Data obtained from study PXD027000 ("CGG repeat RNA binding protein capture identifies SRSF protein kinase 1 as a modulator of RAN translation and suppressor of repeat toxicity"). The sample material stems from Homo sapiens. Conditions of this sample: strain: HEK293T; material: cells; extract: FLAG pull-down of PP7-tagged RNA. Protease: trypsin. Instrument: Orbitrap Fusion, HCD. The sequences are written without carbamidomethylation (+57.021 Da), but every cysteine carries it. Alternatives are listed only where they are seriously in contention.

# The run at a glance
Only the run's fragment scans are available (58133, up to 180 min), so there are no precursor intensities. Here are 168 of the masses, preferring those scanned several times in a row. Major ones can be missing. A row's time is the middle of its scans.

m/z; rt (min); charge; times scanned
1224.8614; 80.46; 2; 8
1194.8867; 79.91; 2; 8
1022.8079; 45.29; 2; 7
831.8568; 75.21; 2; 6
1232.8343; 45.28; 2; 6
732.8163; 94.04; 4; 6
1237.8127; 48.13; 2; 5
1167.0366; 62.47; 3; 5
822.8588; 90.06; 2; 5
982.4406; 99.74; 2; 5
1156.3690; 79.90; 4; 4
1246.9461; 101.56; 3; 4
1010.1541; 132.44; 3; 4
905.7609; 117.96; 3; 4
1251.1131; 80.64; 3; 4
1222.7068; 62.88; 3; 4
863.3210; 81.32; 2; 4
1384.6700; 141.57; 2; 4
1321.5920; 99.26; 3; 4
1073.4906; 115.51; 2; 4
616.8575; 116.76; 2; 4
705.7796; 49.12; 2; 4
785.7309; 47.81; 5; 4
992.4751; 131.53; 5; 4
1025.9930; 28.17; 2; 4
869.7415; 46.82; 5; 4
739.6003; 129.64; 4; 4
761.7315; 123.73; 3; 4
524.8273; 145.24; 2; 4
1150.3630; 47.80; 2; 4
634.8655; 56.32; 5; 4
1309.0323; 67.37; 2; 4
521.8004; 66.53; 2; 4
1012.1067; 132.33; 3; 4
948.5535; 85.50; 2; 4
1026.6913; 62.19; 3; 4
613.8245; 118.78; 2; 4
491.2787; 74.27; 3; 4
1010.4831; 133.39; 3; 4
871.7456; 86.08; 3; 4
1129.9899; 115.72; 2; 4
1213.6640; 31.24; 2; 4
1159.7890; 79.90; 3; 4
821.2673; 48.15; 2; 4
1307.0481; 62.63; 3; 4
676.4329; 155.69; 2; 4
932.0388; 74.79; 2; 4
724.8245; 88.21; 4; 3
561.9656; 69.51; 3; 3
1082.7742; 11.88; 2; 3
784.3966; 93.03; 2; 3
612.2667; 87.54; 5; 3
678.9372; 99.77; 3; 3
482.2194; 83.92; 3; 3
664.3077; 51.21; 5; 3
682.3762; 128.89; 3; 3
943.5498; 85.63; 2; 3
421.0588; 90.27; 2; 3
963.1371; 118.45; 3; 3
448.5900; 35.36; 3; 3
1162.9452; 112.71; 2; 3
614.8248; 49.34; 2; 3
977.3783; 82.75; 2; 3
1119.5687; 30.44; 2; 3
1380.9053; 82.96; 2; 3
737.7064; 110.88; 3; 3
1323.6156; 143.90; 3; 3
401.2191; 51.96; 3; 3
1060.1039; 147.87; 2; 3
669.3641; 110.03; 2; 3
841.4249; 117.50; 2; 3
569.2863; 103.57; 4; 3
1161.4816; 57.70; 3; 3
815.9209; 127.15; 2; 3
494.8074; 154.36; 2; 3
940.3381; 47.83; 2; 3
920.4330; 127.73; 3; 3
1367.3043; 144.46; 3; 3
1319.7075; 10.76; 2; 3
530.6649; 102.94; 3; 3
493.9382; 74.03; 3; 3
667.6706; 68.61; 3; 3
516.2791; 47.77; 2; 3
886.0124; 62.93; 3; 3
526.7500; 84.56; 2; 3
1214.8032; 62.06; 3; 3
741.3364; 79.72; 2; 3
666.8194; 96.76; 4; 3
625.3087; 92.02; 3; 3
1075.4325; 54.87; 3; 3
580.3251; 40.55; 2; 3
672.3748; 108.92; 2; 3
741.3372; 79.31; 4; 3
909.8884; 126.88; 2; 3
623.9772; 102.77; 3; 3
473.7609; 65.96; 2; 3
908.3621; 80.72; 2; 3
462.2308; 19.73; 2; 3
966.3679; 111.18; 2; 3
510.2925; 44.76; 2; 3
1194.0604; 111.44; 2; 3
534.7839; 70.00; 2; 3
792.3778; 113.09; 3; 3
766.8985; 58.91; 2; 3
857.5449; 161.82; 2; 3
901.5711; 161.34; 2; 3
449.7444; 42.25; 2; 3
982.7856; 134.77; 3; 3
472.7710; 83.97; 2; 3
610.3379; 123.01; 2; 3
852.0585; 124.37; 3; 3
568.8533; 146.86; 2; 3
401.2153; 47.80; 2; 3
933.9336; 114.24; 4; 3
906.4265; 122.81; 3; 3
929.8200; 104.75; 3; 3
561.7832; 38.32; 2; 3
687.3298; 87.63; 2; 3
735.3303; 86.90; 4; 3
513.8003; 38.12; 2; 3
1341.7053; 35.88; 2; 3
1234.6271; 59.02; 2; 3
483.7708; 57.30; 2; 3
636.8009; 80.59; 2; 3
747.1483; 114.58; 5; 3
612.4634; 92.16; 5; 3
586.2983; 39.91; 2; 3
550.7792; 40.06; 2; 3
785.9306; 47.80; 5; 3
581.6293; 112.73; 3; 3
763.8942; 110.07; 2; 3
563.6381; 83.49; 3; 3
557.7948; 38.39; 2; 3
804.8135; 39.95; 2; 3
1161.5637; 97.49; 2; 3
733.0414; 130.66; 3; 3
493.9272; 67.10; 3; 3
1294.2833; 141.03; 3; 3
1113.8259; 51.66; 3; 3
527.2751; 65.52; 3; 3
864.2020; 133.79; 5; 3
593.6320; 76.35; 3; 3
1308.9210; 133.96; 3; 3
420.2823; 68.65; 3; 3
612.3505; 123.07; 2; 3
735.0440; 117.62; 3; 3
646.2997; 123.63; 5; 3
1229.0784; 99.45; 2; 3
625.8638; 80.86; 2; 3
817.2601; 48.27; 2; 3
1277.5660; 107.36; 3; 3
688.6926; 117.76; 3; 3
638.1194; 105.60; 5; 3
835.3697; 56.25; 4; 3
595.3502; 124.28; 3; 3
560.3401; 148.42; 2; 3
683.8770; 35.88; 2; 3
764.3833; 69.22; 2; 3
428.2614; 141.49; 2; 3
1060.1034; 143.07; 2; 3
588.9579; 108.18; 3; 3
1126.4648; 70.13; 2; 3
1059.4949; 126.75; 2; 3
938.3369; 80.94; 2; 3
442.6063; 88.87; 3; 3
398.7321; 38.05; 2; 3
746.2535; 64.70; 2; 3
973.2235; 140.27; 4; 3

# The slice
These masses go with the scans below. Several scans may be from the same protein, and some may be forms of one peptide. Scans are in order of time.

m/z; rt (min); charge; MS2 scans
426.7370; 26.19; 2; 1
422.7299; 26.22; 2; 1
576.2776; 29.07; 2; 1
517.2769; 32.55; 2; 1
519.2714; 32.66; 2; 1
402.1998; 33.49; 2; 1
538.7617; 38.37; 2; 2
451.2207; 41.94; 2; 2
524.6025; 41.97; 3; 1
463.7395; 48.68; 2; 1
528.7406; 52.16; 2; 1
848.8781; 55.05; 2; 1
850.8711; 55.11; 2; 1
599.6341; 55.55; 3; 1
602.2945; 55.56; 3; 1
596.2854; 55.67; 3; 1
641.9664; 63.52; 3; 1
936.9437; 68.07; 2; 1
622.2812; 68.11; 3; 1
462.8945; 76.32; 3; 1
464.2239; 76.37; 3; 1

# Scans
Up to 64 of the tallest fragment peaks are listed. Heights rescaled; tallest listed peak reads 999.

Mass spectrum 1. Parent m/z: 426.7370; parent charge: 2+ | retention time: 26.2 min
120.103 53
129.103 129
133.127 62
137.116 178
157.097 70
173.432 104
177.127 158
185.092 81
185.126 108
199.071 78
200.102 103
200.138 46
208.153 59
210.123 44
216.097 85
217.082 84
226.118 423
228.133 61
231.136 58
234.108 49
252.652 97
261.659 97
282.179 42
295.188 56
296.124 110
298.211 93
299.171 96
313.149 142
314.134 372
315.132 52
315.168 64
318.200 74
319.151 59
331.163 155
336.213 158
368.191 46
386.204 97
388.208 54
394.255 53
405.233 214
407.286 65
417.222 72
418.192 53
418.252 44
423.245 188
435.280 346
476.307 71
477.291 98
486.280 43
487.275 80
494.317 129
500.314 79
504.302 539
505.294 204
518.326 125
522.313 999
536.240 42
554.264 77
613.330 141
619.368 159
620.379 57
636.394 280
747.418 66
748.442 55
Annotation:
| m/z | ion |
|---|---|
| 157.10 | int(SP-CO) |
| 185.09 | int(SP) |
| 200.10 | int(AQ) |
| 200.14 | int(QV-CO) |
| 208.15 | b_2 |
| 216.10 | y_2-H2O |
| 217.08 | y_2-NH3 |
| 226.12 | int(PQ) |
| 228.13 | int(QV) |
| 234.11 | y_2 |
| 252.65 | b_5-H2O(2+) |
| 261.66 | b_5(2+) |
| 299.17 | int(AQV) |
| 313.15 | y_3-H2O |
| 314.13 | y_3-NH3 |
| 315.17 | int(QVS) |
| 318.20 | b_3-H2O |
| 331.16 | y_3 |
| 336.21 | b_3 |
| 386.20 | int(AQVS) |
| 407.29 | a_4 |
| 418.19 | y_4 |
| 418.25 | b_4-NH3 |
| 435.28 | b_4 |
| 494.32 | a_5 |
| 504.30 | b_5-H2O |
| 522.31 | b_5 |
| 619.37 | b_6 |
| 747.42 | b_7 |
Candidate: K[Label:13C(6)15N(2)]AQVSPQS (confidence 0.99)

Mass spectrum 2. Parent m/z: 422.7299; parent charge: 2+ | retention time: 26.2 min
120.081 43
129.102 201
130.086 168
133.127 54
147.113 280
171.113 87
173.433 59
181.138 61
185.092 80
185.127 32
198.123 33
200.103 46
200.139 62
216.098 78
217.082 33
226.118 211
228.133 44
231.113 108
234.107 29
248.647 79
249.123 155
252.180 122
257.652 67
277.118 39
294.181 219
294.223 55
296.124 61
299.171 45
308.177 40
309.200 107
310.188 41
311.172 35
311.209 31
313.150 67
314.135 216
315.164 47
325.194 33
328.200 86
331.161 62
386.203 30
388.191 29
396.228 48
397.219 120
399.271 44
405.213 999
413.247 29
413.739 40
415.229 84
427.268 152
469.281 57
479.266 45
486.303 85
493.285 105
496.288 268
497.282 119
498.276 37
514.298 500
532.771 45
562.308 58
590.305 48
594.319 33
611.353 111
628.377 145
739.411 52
Compared with scan 1, the neutral mass is about 8.01 Da lighter. Shared peaks include scan 1's y_2 and y_3. Shifted by that mass, divided by the ion's charge: scan 1's b_2 to 200.14, b_3 to 328.20, b_4 to 427.27, b_5 to 514.30, b_5(2+) to 257.65.
Annotation:
| m/z | ion |
|---|---|
| 200.14 | b_2 |
| 216.10 | y_2-H2O |
| 217.08 | y_2-NH3 |
| 234.11 | y_2 |
| 248.65 | b_5-H2O(2+) |
| 257.65 | b_5(2+) |
| 299.17 | int(AQV) |
| 310.19 | b_3-H2O |
| 311.17 | b_3-NH3 |
| 313.15 | y_3-H2O |
| 314.14 | y_3-NH3 |
| 315.16 | int(QVS) |
| 328.20 | b_3 |
| 331.16 | y_3 |
| 386.20 | int(AQVS) |
| 399.27 | a_4 |
| 427.27 | b_4 |
| 486.30 | a_5 |
| 496.29 | b_5-H2O |
| 497.28 | b_5-NH3 |
| 514.30 | b_5 |
| 594.32 | b_6-NH3 |
| 611.35 | b_6 |
| 739.41 | b_7 |
Candidate: KAQVSPQS (confidence 0.99)

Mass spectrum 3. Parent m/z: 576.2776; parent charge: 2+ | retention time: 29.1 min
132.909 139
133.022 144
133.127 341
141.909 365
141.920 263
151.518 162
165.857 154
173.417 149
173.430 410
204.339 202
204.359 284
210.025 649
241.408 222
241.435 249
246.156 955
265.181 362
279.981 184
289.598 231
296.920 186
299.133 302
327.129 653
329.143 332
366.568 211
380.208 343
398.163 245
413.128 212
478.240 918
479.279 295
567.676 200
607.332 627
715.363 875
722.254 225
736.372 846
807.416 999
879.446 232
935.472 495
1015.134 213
Annotation:
| m/z | ion |
|---|---|
| 133.13 | y_1-H2O |
| 265.18 | y_2 |
| 327.13 | b_4-H2O |
| 329.14 | int(AEQ) |
| 380.21 | y_3 |
| 398.16 | b_5-H2O |
| 479.28 | y_4 |
| 607.33 | y_5 |
| 736.37 | y_6 |
| 807.42 | y_7 |
| 935.47 | y_9 |
Candidate: ESGAAEQVDNK[Label:2H(4)] (confidence 0.99)

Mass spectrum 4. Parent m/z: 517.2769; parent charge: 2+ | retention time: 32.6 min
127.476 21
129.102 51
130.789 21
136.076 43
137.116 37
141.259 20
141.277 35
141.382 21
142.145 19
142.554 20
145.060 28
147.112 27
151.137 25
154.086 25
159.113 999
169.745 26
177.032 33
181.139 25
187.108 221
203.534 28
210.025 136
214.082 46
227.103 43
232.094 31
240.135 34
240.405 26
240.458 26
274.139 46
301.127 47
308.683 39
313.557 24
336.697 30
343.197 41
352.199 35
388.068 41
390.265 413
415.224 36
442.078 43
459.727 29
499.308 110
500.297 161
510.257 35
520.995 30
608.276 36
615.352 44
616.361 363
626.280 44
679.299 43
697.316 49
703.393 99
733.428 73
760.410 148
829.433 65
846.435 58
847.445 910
Annotation:
| m/z | ion |
|---|---|
| 145.06 | int(SG) |
| 151.14 | y_1 |
| 159.11 | a_2 |
| 187.11 | b_2 |
| 214.08 | int(SGS-H2O) |
| 227.10 | int(PE) |
| 232.09 | int(SGS) |
| 240.14 | int(PAA) |
| 274.14 | b_3 |
| 308.68 | y_6(2+) |
| 343.20 | y_7-H2O(2+) |
| 352.20 | y_7(2+) |
| 390.27 | y_4 |
| 415.22 | y_9-H2O(2+) |
| 616.36 | y_6 |
| 626.28 | b_7-H2O |
| 703.39 | y_7 |
| 760.41 | y_8 |
| 829.43 | y_9-H2O |
| 847.45 | y_9 |
Candidate: SVSGSPEPAAK[Label:2H(4)] (confidence 0.99)

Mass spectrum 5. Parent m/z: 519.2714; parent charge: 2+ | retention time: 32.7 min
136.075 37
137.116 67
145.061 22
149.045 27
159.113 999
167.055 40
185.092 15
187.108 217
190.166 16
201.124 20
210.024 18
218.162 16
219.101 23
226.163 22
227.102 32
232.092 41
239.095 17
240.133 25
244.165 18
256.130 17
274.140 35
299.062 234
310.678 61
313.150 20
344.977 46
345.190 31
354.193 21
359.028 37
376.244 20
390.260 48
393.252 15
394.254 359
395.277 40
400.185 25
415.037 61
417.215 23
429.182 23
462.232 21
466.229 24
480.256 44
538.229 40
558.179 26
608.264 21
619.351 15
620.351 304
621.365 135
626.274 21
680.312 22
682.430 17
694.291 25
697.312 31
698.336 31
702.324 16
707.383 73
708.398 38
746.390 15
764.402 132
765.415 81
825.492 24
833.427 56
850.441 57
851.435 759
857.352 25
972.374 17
Against scan 4, the neutral mass is about 3.99 Da heavier. The peaks in common include that scan's b_2 and b_3. Shifted by that mass, divided by the ion's charge: that scan's y_4 to 394.25, y_6 to 620.35, y_6(2+) to 310.68, y_7 to 707.38, y_7(2+) to 354.19.
Annotation:
| m/z | ion |
|---|---|
| 137.12 | y_1-H2O |
| 145.06 | int(SG) |
| 159.11 | a_2 |
| 185.09 | int(SP) |
| 187.11 | b_2 |
| 226.16 | y_2 |
| 227.10 | int(PE) |
| 232.09 | int(SGS) |
| 240.13 | int(PAA) |
| 256.13 | b_3-H2O |
| 274.14 | b_3 |
| 310.68 | y_6(2+) |
| 313.15 | b_4-H2O |
| 345.19 | y_7-H2O(2+) |
| 354.19 | y_7(2+) |
| 376.24 | y_4-H2O |
| 394.25 | y_4 |
| 400.19 | b_5-H2O |
| 417.22 | y_9-H2O(2+) |
| 466.23 | int(PEPAA) |
| 620.35 | y_6 |
| 626.27 | b_7-H2O |
| 707.38 | y_7 |
| 746.39 | y_8-H2O |
| 764.40 | y_8 |
| 833.43 | y_9-H2O |
| 851.44 | y_9 |
Candidate: SVSGSPEPAAK[Label:13C(6)15N(2)] (confidence 0.99)

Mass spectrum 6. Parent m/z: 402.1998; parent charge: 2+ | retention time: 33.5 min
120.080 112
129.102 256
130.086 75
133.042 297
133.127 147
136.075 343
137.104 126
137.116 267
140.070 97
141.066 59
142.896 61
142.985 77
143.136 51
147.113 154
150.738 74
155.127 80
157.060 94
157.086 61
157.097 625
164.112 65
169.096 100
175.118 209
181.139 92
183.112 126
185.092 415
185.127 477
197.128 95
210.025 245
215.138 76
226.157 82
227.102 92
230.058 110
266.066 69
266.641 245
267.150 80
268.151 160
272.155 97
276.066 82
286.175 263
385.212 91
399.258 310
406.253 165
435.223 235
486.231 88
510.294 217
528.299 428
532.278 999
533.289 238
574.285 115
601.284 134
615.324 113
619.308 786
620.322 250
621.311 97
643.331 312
Annotation:
| m/z | ion |
|---|---|
| 136.08 | imm. Y |
| 157.10 | a_2 |
| 185.09 | b_2 |
| 185.13 | y_1 |
| 266.64 | y_4(2+) |
| 435.22 | y_3 |
| 532.28 | y_4 |
| 619.31 | y_5 |
Candidate: SPSPYSR[Label:13C(6)15N(4)] (confidence 0.98)

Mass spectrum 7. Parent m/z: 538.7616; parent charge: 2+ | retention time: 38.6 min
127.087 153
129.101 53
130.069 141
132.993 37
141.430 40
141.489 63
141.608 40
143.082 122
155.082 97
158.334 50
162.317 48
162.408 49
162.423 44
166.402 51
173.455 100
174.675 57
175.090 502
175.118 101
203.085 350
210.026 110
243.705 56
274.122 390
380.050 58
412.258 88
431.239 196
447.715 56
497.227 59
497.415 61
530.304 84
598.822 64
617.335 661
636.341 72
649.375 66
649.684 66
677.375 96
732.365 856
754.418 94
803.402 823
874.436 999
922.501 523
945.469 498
Annotation:
| m/z | ion |
|---|---|
| 143.08 | int(AA) |
| 175.09 | a_2 |
| 175.12 | y_1 |
| 203.09 | b_2 |
| 274.12 | b_3 |
| 431.24 | y_3 |
| 530.30 | y_4 |
| 617.34 | y_5 |
| 732.37 | y_6 |
| 803.40 | y_7 |
| 874.44 | y_8 |
| 945.47 | y_9 |
Candidate: MAAADSVQQR (confidence 0.99)

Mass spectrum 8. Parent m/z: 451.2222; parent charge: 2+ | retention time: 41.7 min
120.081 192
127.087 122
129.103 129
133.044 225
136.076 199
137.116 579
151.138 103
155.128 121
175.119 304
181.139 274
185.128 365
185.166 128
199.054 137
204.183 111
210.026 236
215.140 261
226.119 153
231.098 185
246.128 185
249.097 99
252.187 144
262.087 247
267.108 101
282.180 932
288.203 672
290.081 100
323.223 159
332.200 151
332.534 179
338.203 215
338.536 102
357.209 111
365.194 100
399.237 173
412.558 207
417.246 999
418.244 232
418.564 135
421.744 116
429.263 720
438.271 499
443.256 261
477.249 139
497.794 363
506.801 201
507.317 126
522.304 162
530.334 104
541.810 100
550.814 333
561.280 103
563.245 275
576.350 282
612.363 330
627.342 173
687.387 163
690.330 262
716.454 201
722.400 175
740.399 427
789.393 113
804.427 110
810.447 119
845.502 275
Annotation:
| m/z | ion |
|---|---|
| 120.08 | imm. F |
| 133.04 | a_1 |
| 151.14 | y_1 |
| 252.19 | y_2 |
| 262.09 | a_2 |
| 290.08 | b_2 |
| 323.22 | y_3 |
| 612.36 | y_6 |
Candidate: CEAAFATK[Label:2H(4)] (confidence 0.25)

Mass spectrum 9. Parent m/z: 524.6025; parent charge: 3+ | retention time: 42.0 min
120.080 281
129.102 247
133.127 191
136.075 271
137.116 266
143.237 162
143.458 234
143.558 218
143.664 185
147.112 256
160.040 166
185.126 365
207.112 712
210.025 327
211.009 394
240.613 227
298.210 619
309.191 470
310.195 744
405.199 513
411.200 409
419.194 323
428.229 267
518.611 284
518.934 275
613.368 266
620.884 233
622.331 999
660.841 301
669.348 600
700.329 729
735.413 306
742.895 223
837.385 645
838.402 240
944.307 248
Annotation:
| m/z | ion |
|---|---|
| 120.08 | imm. F |
| 185.13 | y_1 |
| 207.11 | a_2 |
| 419.19 | b_7(2+) |
| 428.23 | y_7-NH3(2+) |
| 518.93 | precursor-NH3(3+) |
| 622.33 | y_5 |
| 660.84 | y_11-NH3(2+) |
| 669.35 | y_11(2+) |
| 700.33 | b_6 |
| 735.41 | y_6 |
| 742.90 | y_12(2+) |
| 837.39 | b_7 |
Candidate: SFSR[Label:13C(6)15N(4)]PDHLNSHVR[Label:13C(6)15N(4)] (confidence 0.99)

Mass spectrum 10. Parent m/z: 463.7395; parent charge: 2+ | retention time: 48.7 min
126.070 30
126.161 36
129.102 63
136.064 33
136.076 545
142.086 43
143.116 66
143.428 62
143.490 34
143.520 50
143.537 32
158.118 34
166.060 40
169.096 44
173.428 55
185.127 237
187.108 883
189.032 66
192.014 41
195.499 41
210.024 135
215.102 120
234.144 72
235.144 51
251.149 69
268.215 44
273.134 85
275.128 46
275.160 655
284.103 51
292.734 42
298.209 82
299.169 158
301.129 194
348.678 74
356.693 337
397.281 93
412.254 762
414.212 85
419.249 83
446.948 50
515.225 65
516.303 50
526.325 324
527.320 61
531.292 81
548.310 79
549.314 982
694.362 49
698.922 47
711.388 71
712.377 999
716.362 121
Annotation:
| m/z | ion |
|---|---|
| 136.08 | imm. Y |
| 185.13 | y_1 |
| 187.11 | a_2 |
| 215.10 | b_2 |
| 251.15 | int(HL) |
| 273.13 | int(YH-CO) |
| 275.16 | y_4(2+) |
| 299.17 | y_2 |
| 301.13 | int(YH) |
| 356.69 | y_5(2+) |
| 412.25 | y_3 |
| 414.21 | int(YHL) |
| 515.23 | b_4 |
| 549.31 | y_4 |
| 712.38 | y_5 |
Candidate: DVYHLNR[Label:13C(6)15N(4)] (confidence 0.99)

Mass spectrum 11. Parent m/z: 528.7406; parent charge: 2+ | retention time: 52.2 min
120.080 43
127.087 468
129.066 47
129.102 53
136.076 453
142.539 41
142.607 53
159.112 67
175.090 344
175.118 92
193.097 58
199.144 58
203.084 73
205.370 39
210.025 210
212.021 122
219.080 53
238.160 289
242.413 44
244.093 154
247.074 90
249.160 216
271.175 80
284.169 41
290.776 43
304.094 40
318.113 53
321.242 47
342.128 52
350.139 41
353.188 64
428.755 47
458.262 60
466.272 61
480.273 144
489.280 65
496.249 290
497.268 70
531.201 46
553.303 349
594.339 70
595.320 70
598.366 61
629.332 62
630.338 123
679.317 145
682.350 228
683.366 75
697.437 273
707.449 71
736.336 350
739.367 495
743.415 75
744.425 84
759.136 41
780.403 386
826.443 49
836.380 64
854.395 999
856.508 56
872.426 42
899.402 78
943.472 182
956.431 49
Annotation:
| m/z | ion |
|---|---|
| 129.07 | b_2 |
| 244.09 | b_3 |
| 284.17 | y_2 |
| 496.25 | y_4 |
| 595.32 | y_5 |
| 682.35 | y_6 |
Candidate: GADMSVPDEK[Label:13C(6)15N(2)] (confidence 0.80)

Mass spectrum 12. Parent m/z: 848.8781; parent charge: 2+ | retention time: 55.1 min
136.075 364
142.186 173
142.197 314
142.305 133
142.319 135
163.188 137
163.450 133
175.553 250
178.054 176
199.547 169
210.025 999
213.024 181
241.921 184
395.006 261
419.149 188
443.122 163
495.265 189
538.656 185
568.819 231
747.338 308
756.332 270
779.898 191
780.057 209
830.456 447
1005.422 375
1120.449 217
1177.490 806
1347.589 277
Annotation:
| m/z | ion |
|---|---|
| 136.08 | imm. Y |
| 495.27 | y_4 |
| 747.34 | y_6 |
| 1005.42 | y_8 |
| 1120.45 | y_9 |
| 1177.49 | y_10 |
| 1347.59 | y_12 |
Candidate: VSYGIGDEEHDQEGR[Label:13C(6)] (confidence 0.90)

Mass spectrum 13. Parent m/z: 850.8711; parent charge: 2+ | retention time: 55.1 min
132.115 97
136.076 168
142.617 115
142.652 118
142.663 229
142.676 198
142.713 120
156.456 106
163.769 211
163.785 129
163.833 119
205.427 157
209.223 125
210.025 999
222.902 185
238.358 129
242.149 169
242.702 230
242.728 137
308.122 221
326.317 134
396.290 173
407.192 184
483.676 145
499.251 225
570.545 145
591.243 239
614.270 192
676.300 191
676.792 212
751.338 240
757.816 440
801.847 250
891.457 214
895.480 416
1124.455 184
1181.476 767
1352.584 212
Compared with scan 12, the neutral mass is about 3.99 Da heavier. Shifted by that mass: that scan's y_4 to 499.25, y_6 to 751.34, y_9 to 1124.46, y_10 to 1181.48.
Annotation:
| m/z | ion |
|---|---|
| 136.08 | imm. Y |
| 242.15 | y_2 |
| 308.12 | int(SYG) |
| 407.19 | b_4 |
| 499.25 | y_4 |
| 591.24 | y_10(2+) |
| 614.27 | y_5 |
| 676.30 | y_12(2+) |
| 751.34 | y_6 |
| 757.82 | y_13(2+) |
| 1124.46 | y_9 |
| 1181.48 | y_10 |
Candidate: VSYGIGDEEHDQEGR[Label:13C(6)15N(4)] (confidence 0.99)

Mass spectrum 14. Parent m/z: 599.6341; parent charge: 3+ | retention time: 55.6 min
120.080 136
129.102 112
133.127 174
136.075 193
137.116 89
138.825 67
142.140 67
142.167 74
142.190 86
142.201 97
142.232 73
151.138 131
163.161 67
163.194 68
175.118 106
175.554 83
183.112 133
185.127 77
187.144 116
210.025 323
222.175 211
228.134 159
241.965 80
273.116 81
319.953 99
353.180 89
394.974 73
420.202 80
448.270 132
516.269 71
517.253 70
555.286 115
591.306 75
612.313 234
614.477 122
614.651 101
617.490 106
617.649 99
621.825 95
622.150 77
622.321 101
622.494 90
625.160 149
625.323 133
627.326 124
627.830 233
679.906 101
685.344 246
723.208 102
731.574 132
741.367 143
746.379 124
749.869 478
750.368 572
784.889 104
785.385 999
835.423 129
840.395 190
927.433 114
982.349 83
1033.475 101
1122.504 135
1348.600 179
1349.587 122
Annotation:
| m/z | ion |
|---|---|
| 133.13 | y_1-H2O |
| 151.14 | y_1 |
| 222.18 | y_2 |
| 228.13 | b_3 |
| 448.27 | y_4 |
| 627.83 | y_11(2+) |
| 685.34 | y_12(2+) |
| 749.87 | y_13(2+) |
| 750.37 | y_13(2+) 13C |
| 785.39 | y_14(2+) |
Candidate: GAVAEDGDELR[Label:13C(6)]TEPEAK[Label:2H(4)] (confidence 0.90)

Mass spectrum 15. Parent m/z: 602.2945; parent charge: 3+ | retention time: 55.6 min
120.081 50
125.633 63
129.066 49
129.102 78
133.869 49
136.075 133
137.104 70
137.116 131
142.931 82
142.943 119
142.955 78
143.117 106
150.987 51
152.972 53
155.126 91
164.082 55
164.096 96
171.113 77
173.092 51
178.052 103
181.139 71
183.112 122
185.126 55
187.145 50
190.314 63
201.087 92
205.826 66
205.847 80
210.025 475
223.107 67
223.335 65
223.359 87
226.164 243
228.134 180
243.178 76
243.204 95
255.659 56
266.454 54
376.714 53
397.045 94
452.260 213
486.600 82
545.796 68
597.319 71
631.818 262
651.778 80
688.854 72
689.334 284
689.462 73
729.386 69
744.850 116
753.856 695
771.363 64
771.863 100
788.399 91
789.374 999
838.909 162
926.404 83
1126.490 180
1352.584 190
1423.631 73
Against scan 14, the neutral mass is about 7.98 Da heavier. The peaks in common include scan 14's b_3. Moved by the same mass, divided by the ion's charge: that scan's y_11(2+) to 631.82, y_12(2+) to 689.33, y_13(2+) to 753.86, y_14(2+) to 789.37.
Annotation:
| m/z | ion |
|---|---|
| 129.07 | b_2 |
| 137.12 | y_1-H2O |
| 143.12 | int(AV-CO) |
| 155.13 | y_1 |
| 171.11 | int(AV) |
| 173.09 | int(AE-CO) |
| 201.09 | int(AE) |
| 226.16 | y_2 |
| 228.13 | b_3 |
| 452.26 | y_4 |
| 545.80 | y_9(2+) |
| 631.82 | y_11(2+) |
| 689.33 | y_12(2+) |
| 744.85 | y_13-H2O(2+) |
| 753.86 | y_13(2+) |
| 789.37 | y_14(2+) |
| 838.91 | y_15(2+) |
Candidate: GAVAEDGDELR[Label:13C(6)15N(4)]TEPEAK[Label:13C(6)15N(2)] (confidence 0.99)

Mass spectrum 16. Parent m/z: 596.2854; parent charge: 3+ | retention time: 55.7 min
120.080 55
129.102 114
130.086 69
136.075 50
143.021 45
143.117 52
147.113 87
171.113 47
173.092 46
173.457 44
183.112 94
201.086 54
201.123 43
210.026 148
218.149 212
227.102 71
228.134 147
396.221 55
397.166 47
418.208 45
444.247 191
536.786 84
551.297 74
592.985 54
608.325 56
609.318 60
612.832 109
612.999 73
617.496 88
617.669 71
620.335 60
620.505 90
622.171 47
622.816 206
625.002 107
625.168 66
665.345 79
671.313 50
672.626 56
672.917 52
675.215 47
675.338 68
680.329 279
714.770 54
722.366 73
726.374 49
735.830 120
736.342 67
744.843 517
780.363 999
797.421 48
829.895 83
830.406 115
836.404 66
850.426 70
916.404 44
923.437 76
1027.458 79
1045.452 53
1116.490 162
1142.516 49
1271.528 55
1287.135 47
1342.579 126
Against scan 14, the neutral mass is about 10.05 Da lighter. Shared peaks include that scan's b_3. Shifted by that mass, divided by the ion's charge: scan 14's y_11(2+) to 622.82, y_12(2+) to 680.33, y_13(2+) to 744.84, y_14(2+) to 780.36.
Annotation:
| m/z | ion |
|---|---|
| 129.10 | y_1-H2O |
| 130.09 | y_1-NH3 |
| 143.12 | int(AV-CO) |
| 147.11 | y_1 |
| 171.11 | int(AV) |
| 173.09 | int(AE-CO) |
| 201.09 | int(AE) |
| 201.12 | y_2-NH3 |
| 218.15 | y_2 |
| 227.10 | int(EP) |
| 228.13 | b_3 |
| 444.25 | y_4 |
| 536.79 | y_9(2+) |
| 622.82 | y_11(2+) |
| 671.31 | y_12-H2O(2+) |
| 680.33 | y_12(2+) |
| 735.83 | y_13-H2O(2+) |
| 736.34 | y_13-NH3(2+) |
| 744.84 | y_13(2+) |
| 780.36 | y_14(2+) |
| 829.90 | y_15(2+) |
Candidate: GAVAEDGDELRTEPEAK (confidence 0.99)

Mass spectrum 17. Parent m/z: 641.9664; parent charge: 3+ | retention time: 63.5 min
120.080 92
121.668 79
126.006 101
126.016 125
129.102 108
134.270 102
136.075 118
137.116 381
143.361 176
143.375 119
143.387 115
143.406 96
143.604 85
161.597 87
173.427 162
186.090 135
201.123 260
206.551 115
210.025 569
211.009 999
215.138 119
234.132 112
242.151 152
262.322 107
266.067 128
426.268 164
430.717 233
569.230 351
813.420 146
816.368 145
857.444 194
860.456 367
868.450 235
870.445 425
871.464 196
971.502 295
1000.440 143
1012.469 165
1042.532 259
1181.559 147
Annotation:
| m/z | ion |
|---|---|
| 426.27 | y_3 |
| 569.23 | b_6 |
| 813.42 | y_6 |
| 870.45 | y_7 |
| 971.50 | y_8 |
| 1042.53 | y_9 |
Candidate: GSHTDAPDTATGNCLLQR[Label:13C(6)15N(4)] (confidence 0.90)

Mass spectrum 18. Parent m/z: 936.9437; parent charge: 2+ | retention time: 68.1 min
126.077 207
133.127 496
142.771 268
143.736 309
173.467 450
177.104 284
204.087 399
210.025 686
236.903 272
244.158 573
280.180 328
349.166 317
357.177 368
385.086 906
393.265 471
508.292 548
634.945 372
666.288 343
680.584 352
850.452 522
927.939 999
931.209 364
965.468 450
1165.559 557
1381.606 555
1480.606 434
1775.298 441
Annotation:
| m/z | ion |
|---|---|
| 133.13 | y_1-H2O |
| 244.16 | b_2-H2O |
| 280.18 | y_2 |
| 393.27 | y_3 |
| 508.29 | y_4 |
| 850.45 | y_7 |
| 927.94 | precursor-H2O(2+) |
| 965.47 | y_8 |
| 1165.56 | y_10 |
| 1381.61 | y_12 |
| 1480.61 | b_13 |
Candidate: K[Label:2H(4)]ETESEAEDNLDDLEK[Label:2H(4)] (confidence 0.90)

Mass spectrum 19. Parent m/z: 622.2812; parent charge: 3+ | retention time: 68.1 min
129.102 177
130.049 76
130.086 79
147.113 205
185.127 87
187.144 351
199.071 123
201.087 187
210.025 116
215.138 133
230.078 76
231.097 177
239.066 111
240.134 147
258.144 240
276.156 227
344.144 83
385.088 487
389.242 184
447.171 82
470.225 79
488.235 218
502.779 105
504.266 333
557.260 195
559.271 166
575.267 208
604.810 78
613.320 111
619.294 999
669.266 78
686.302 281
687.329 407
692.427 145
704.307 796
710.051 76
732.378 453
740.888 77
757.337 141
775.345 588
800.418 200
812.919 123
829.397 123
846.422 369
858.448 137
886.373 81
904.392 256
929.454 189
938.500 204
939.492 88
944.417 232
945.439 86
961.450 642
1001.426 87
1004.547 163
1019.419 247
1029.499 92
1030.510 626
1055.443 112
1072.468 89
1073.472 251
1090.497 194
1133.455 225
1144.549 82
Annotation:
| m/z | ion |
|---|---|
| 129.10 | y_1-H2O |
| 130.09 | y_1-NH3 |
| 147.11 | y_1 |
| 201.09 | int(EA) |
| 230.08 | int(DN) |
| 231.10 | int(ET) |
| 240.13 | b_2-H2O |
| 258.14 | b_2 |
| 276.16 | y_2 |
| 344.14 | b_6-NH3(2+) |
| 389.24 | y_3 |
| 447.17 | int(ETES) |
| 470.23 | b_4-H2O |
| 488.24 | b_4 |
| 504.27 | y_4 |
| 557.26 | b_5-H2O |
| 575.27 | b_5 |
| 619.29 | y_5 |
| 686.30 | b_6-H2O |
| 704.31 | b_6 |
| 732.38 | y_6 |
| 757.34 | b_7-H2O |
| 775.35 | b_7 |
| 829.40 | y_7-NH3 |
| 846.42 | y_7 |
| 886.37 | b_8-H2O |
| 904.39 | b_8 |
| 944.42 | y_8-NH3 |
| 961.45 | y_8 |
| 1019.42 | b_9 |
| 1073.47 | y_9-NH3 |
| 1090.50 | y_9 |
| 1133.46 | b_10 |
Candidate: KETESEAEDNLDDLEK (confidence 0.99)

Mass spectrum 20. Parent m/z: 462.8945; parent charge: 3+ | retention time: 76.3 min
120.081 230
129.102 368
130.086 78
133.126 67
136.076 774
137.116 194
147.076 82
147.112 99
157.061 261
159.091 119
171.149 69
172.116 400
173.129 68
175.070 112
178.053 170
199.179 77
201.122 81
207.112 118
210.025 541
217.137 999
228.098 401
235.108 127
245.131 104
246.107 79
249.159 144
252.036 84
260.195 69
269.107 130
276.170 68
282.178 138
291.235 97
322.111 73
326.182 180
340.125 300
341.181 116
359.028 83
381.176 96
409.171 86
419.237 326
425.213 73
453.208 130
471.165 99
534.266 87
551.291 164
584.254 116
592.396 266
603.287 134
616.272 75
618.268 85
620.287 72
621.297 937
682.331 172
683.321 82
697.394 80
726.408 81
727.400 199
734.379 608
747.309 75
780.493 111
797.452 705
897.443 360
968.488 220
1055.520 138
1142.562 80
Annotation:
| m/z | ion |
|---|---|
| 133.13 | y_1-H2O |
| 136.08 | imm. Y |
| 217.14 | a_2 |
| 228.10 | int(SSA-H2O) |
| 245.13 | b_2 |
| 246.11 | int(SSA) |
| 282.18 | y_2 |
| 340.13 | int(SDH) |
| 409.17 | int(SSAY) |
| 419.24 | y_3 |
| 453.21 | int(ISDH) |
| 471.17 | int(SDHM) |
| 534.27 | y_4 |
| 603.29 | y_5-H2O |
| 621.30 | y_5 |
| 734.38 | y_6 |
| 897.44 | y_7 |
| 968.49 | y_8 |
| 1055.52 | y_9 |
| 1142.56 | y_10 |
Candidate: MLSSAYISDHMK[Label:2H(4)] (confidence 0.99)

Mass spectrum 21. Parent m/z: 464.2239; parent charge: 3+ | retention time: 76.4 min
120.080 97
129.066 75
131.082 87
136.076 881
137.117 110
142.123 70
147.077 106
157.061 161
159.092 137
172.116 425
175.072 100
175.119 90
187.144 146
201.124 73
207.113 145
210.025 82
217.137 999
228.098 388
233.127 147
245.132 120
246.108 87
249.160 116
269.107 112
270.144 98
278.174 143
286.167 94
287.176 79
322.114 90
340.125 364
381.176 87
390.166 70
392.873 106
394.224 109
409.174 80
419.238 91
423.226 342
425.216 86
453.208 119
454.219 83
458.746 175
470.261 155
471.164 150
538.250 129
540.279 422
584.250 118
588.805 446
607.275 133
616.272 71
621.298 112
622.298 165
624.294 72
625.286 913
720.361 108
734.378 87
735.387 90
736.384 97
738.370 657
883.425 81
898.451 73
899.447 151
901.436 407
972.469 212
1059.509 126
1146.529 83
Relative to scan 20, this peptide measures about 3.99 Da heavier. The peaks in common include scan 20's b_2. Moved by the same mass: that scan's y_2 to 286.17, y_3 to 423.23, y_4 to 538.25, y_5 to 625.29, y_6 to 738.37.
Annotation:
| m/z | ion |
|---|---|
| 136.08 | imm. Y |
| 137.12 | y_1-H2O |
| 147.08 | int(SS-CO) |
| 157.06 | int(SS-H2O) |
| 175.07 | int(SS) |
| 201.12 | int(LS) |
| 217.14 | a_2 |
| 228.10 | int(SSA-H2O) |
| 245.13 | b_2 |
| 246.11 | int(SSA) |
| 269.11 | int(HM) |
| 286.17 | y_2 |
| 322.11 | int(SDH-H2O) |
| 340.13 | int(SDH) |
| 409.17 | int(SSAY) |
| 423.23 | y_3 |
| 453.21 | int(ISDH) |
| 471.16 | int(SDHM) |
| 538.25 | y_4 |
| 607.28 | y_5-H2O |
| 625.29 | y_5 |
| 720.36 | y_6-H2O |
| 738.37 | y_6 |
| 883.43 | y_7-H2O |
| 901.44 | y_7 |
| 972.47 | y_8 |
| 1059.51 | y_9 |
| 1146.53 | y_10 |
Candidate: MLSSAYISDHMK[Label:13C(6)15N(2)] (confidence 0.99)

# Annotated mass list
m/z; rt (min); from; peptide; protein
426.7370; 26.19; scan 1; K[Label:13C(6)15N(2)]AQVSPQS; SRRM1
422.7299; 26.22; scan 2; KAQVSPQS; SRRM1
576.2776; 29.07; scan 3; ESGAAEQVDNK[Label:2H(4)]; ANKFY1
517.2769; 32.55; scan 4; SVSGSPEPAAK[Label:2H(4)]; SRRM1
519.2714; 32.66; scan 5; SVSGSPEPAAK[Label:13C(6)15N(2)]; SRRM1
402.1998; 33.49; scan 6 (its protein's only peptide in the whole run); SPSPYSR[Label:13C(6)15N(4)]; CDK12 (or a close relative) (rests on one peptide)
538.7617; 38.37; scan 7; MAAADSVQQR; SRRM1
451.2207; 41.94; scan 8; CEAAFATK[Label:2H(4)] (only a guess); MAZ, if the peptide is right
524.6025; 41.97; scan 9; SFSR[Label:13C(6)15N(4)]PDHLNSHVR[Label:13C(6)15N(4)]; MAZ
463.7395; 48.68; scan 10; DVYHLNR[Label:13C(6)15N(4)]; MAZ (or a close relative)
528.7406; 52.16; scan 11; GADMSVPDEK[Label:13C(6)15N(2)] (uncertain); ANKFY1, if the peptide is right
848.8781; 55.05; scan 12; VSYGIGDEEHDQEGR[Label:13C(6)]; APEX1
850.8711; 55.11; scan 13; VSYGIGDEEHDQEGR[Label:13C(6)15N(4)]; APEX1
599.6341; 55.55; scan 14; GAVAEDGDELR[Label:13C(6)]TEPEAK[Label:2H(4)]; APEX1
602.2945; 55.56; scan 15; GAVAEDGDELR[Label:13C(6)15N(4)]TEPEAK[Label:13C(6)15N(2)]; APEX1
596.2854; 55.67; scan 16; GAVAEDGDELRTEPEAK; APEX1
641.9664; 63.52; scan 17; GSHTDAPDTATGNCLLQR[Label:13C(6)15N(4)]; ANKFY1
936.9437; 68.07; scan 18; K[Label:2H(4)]ETESEAEDNLDDLEK[Label:2H(4)]; SRRM1
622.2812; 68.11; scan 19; KETESEAEDNLDDLEK; SRRM1
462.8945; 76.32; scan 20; MLSSAYISDHMK[Label:2H(4)]; MAZ
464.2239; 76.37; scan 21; MLSSAYISDHMK[Label:13C(6)15N(2)]; MAZ

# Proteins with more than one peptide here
- Scans 1, 2, 4, 5, 7, 18 and 19: 4 peptides of Serine/arginine repetitive matrix protein 1 (SRRM1, Q8IYB3). These scans cover residues 473-482, 752-762, 870-885 and 897-904 of its 904 residues.
- Scans 3 and 17: 2 peptides of Rabankyrin-5 (ANKFY1, Q9P2R3). These scans cover residues 447-464 and 860-870 of its 1169 residues. Scan 11 may belong here too.
- Scans 9, 10, 20 and 21: 3 peptides of Myc-associated zinc finger protein (MAZ, P56270). These scans cover residues 290-296, 345-357 and 400-411 of its 477 residues. 1 of the peptides could also come from a close relative. Scan 8 may belong here too.
- Scans 12, 13, 14, 15 and 16: 2 peptides of DNA repair nuclease/redox regulator APEX1 (APEX1, P27695). These scans cover residues 8-24 and 142-156 of its 318 residues.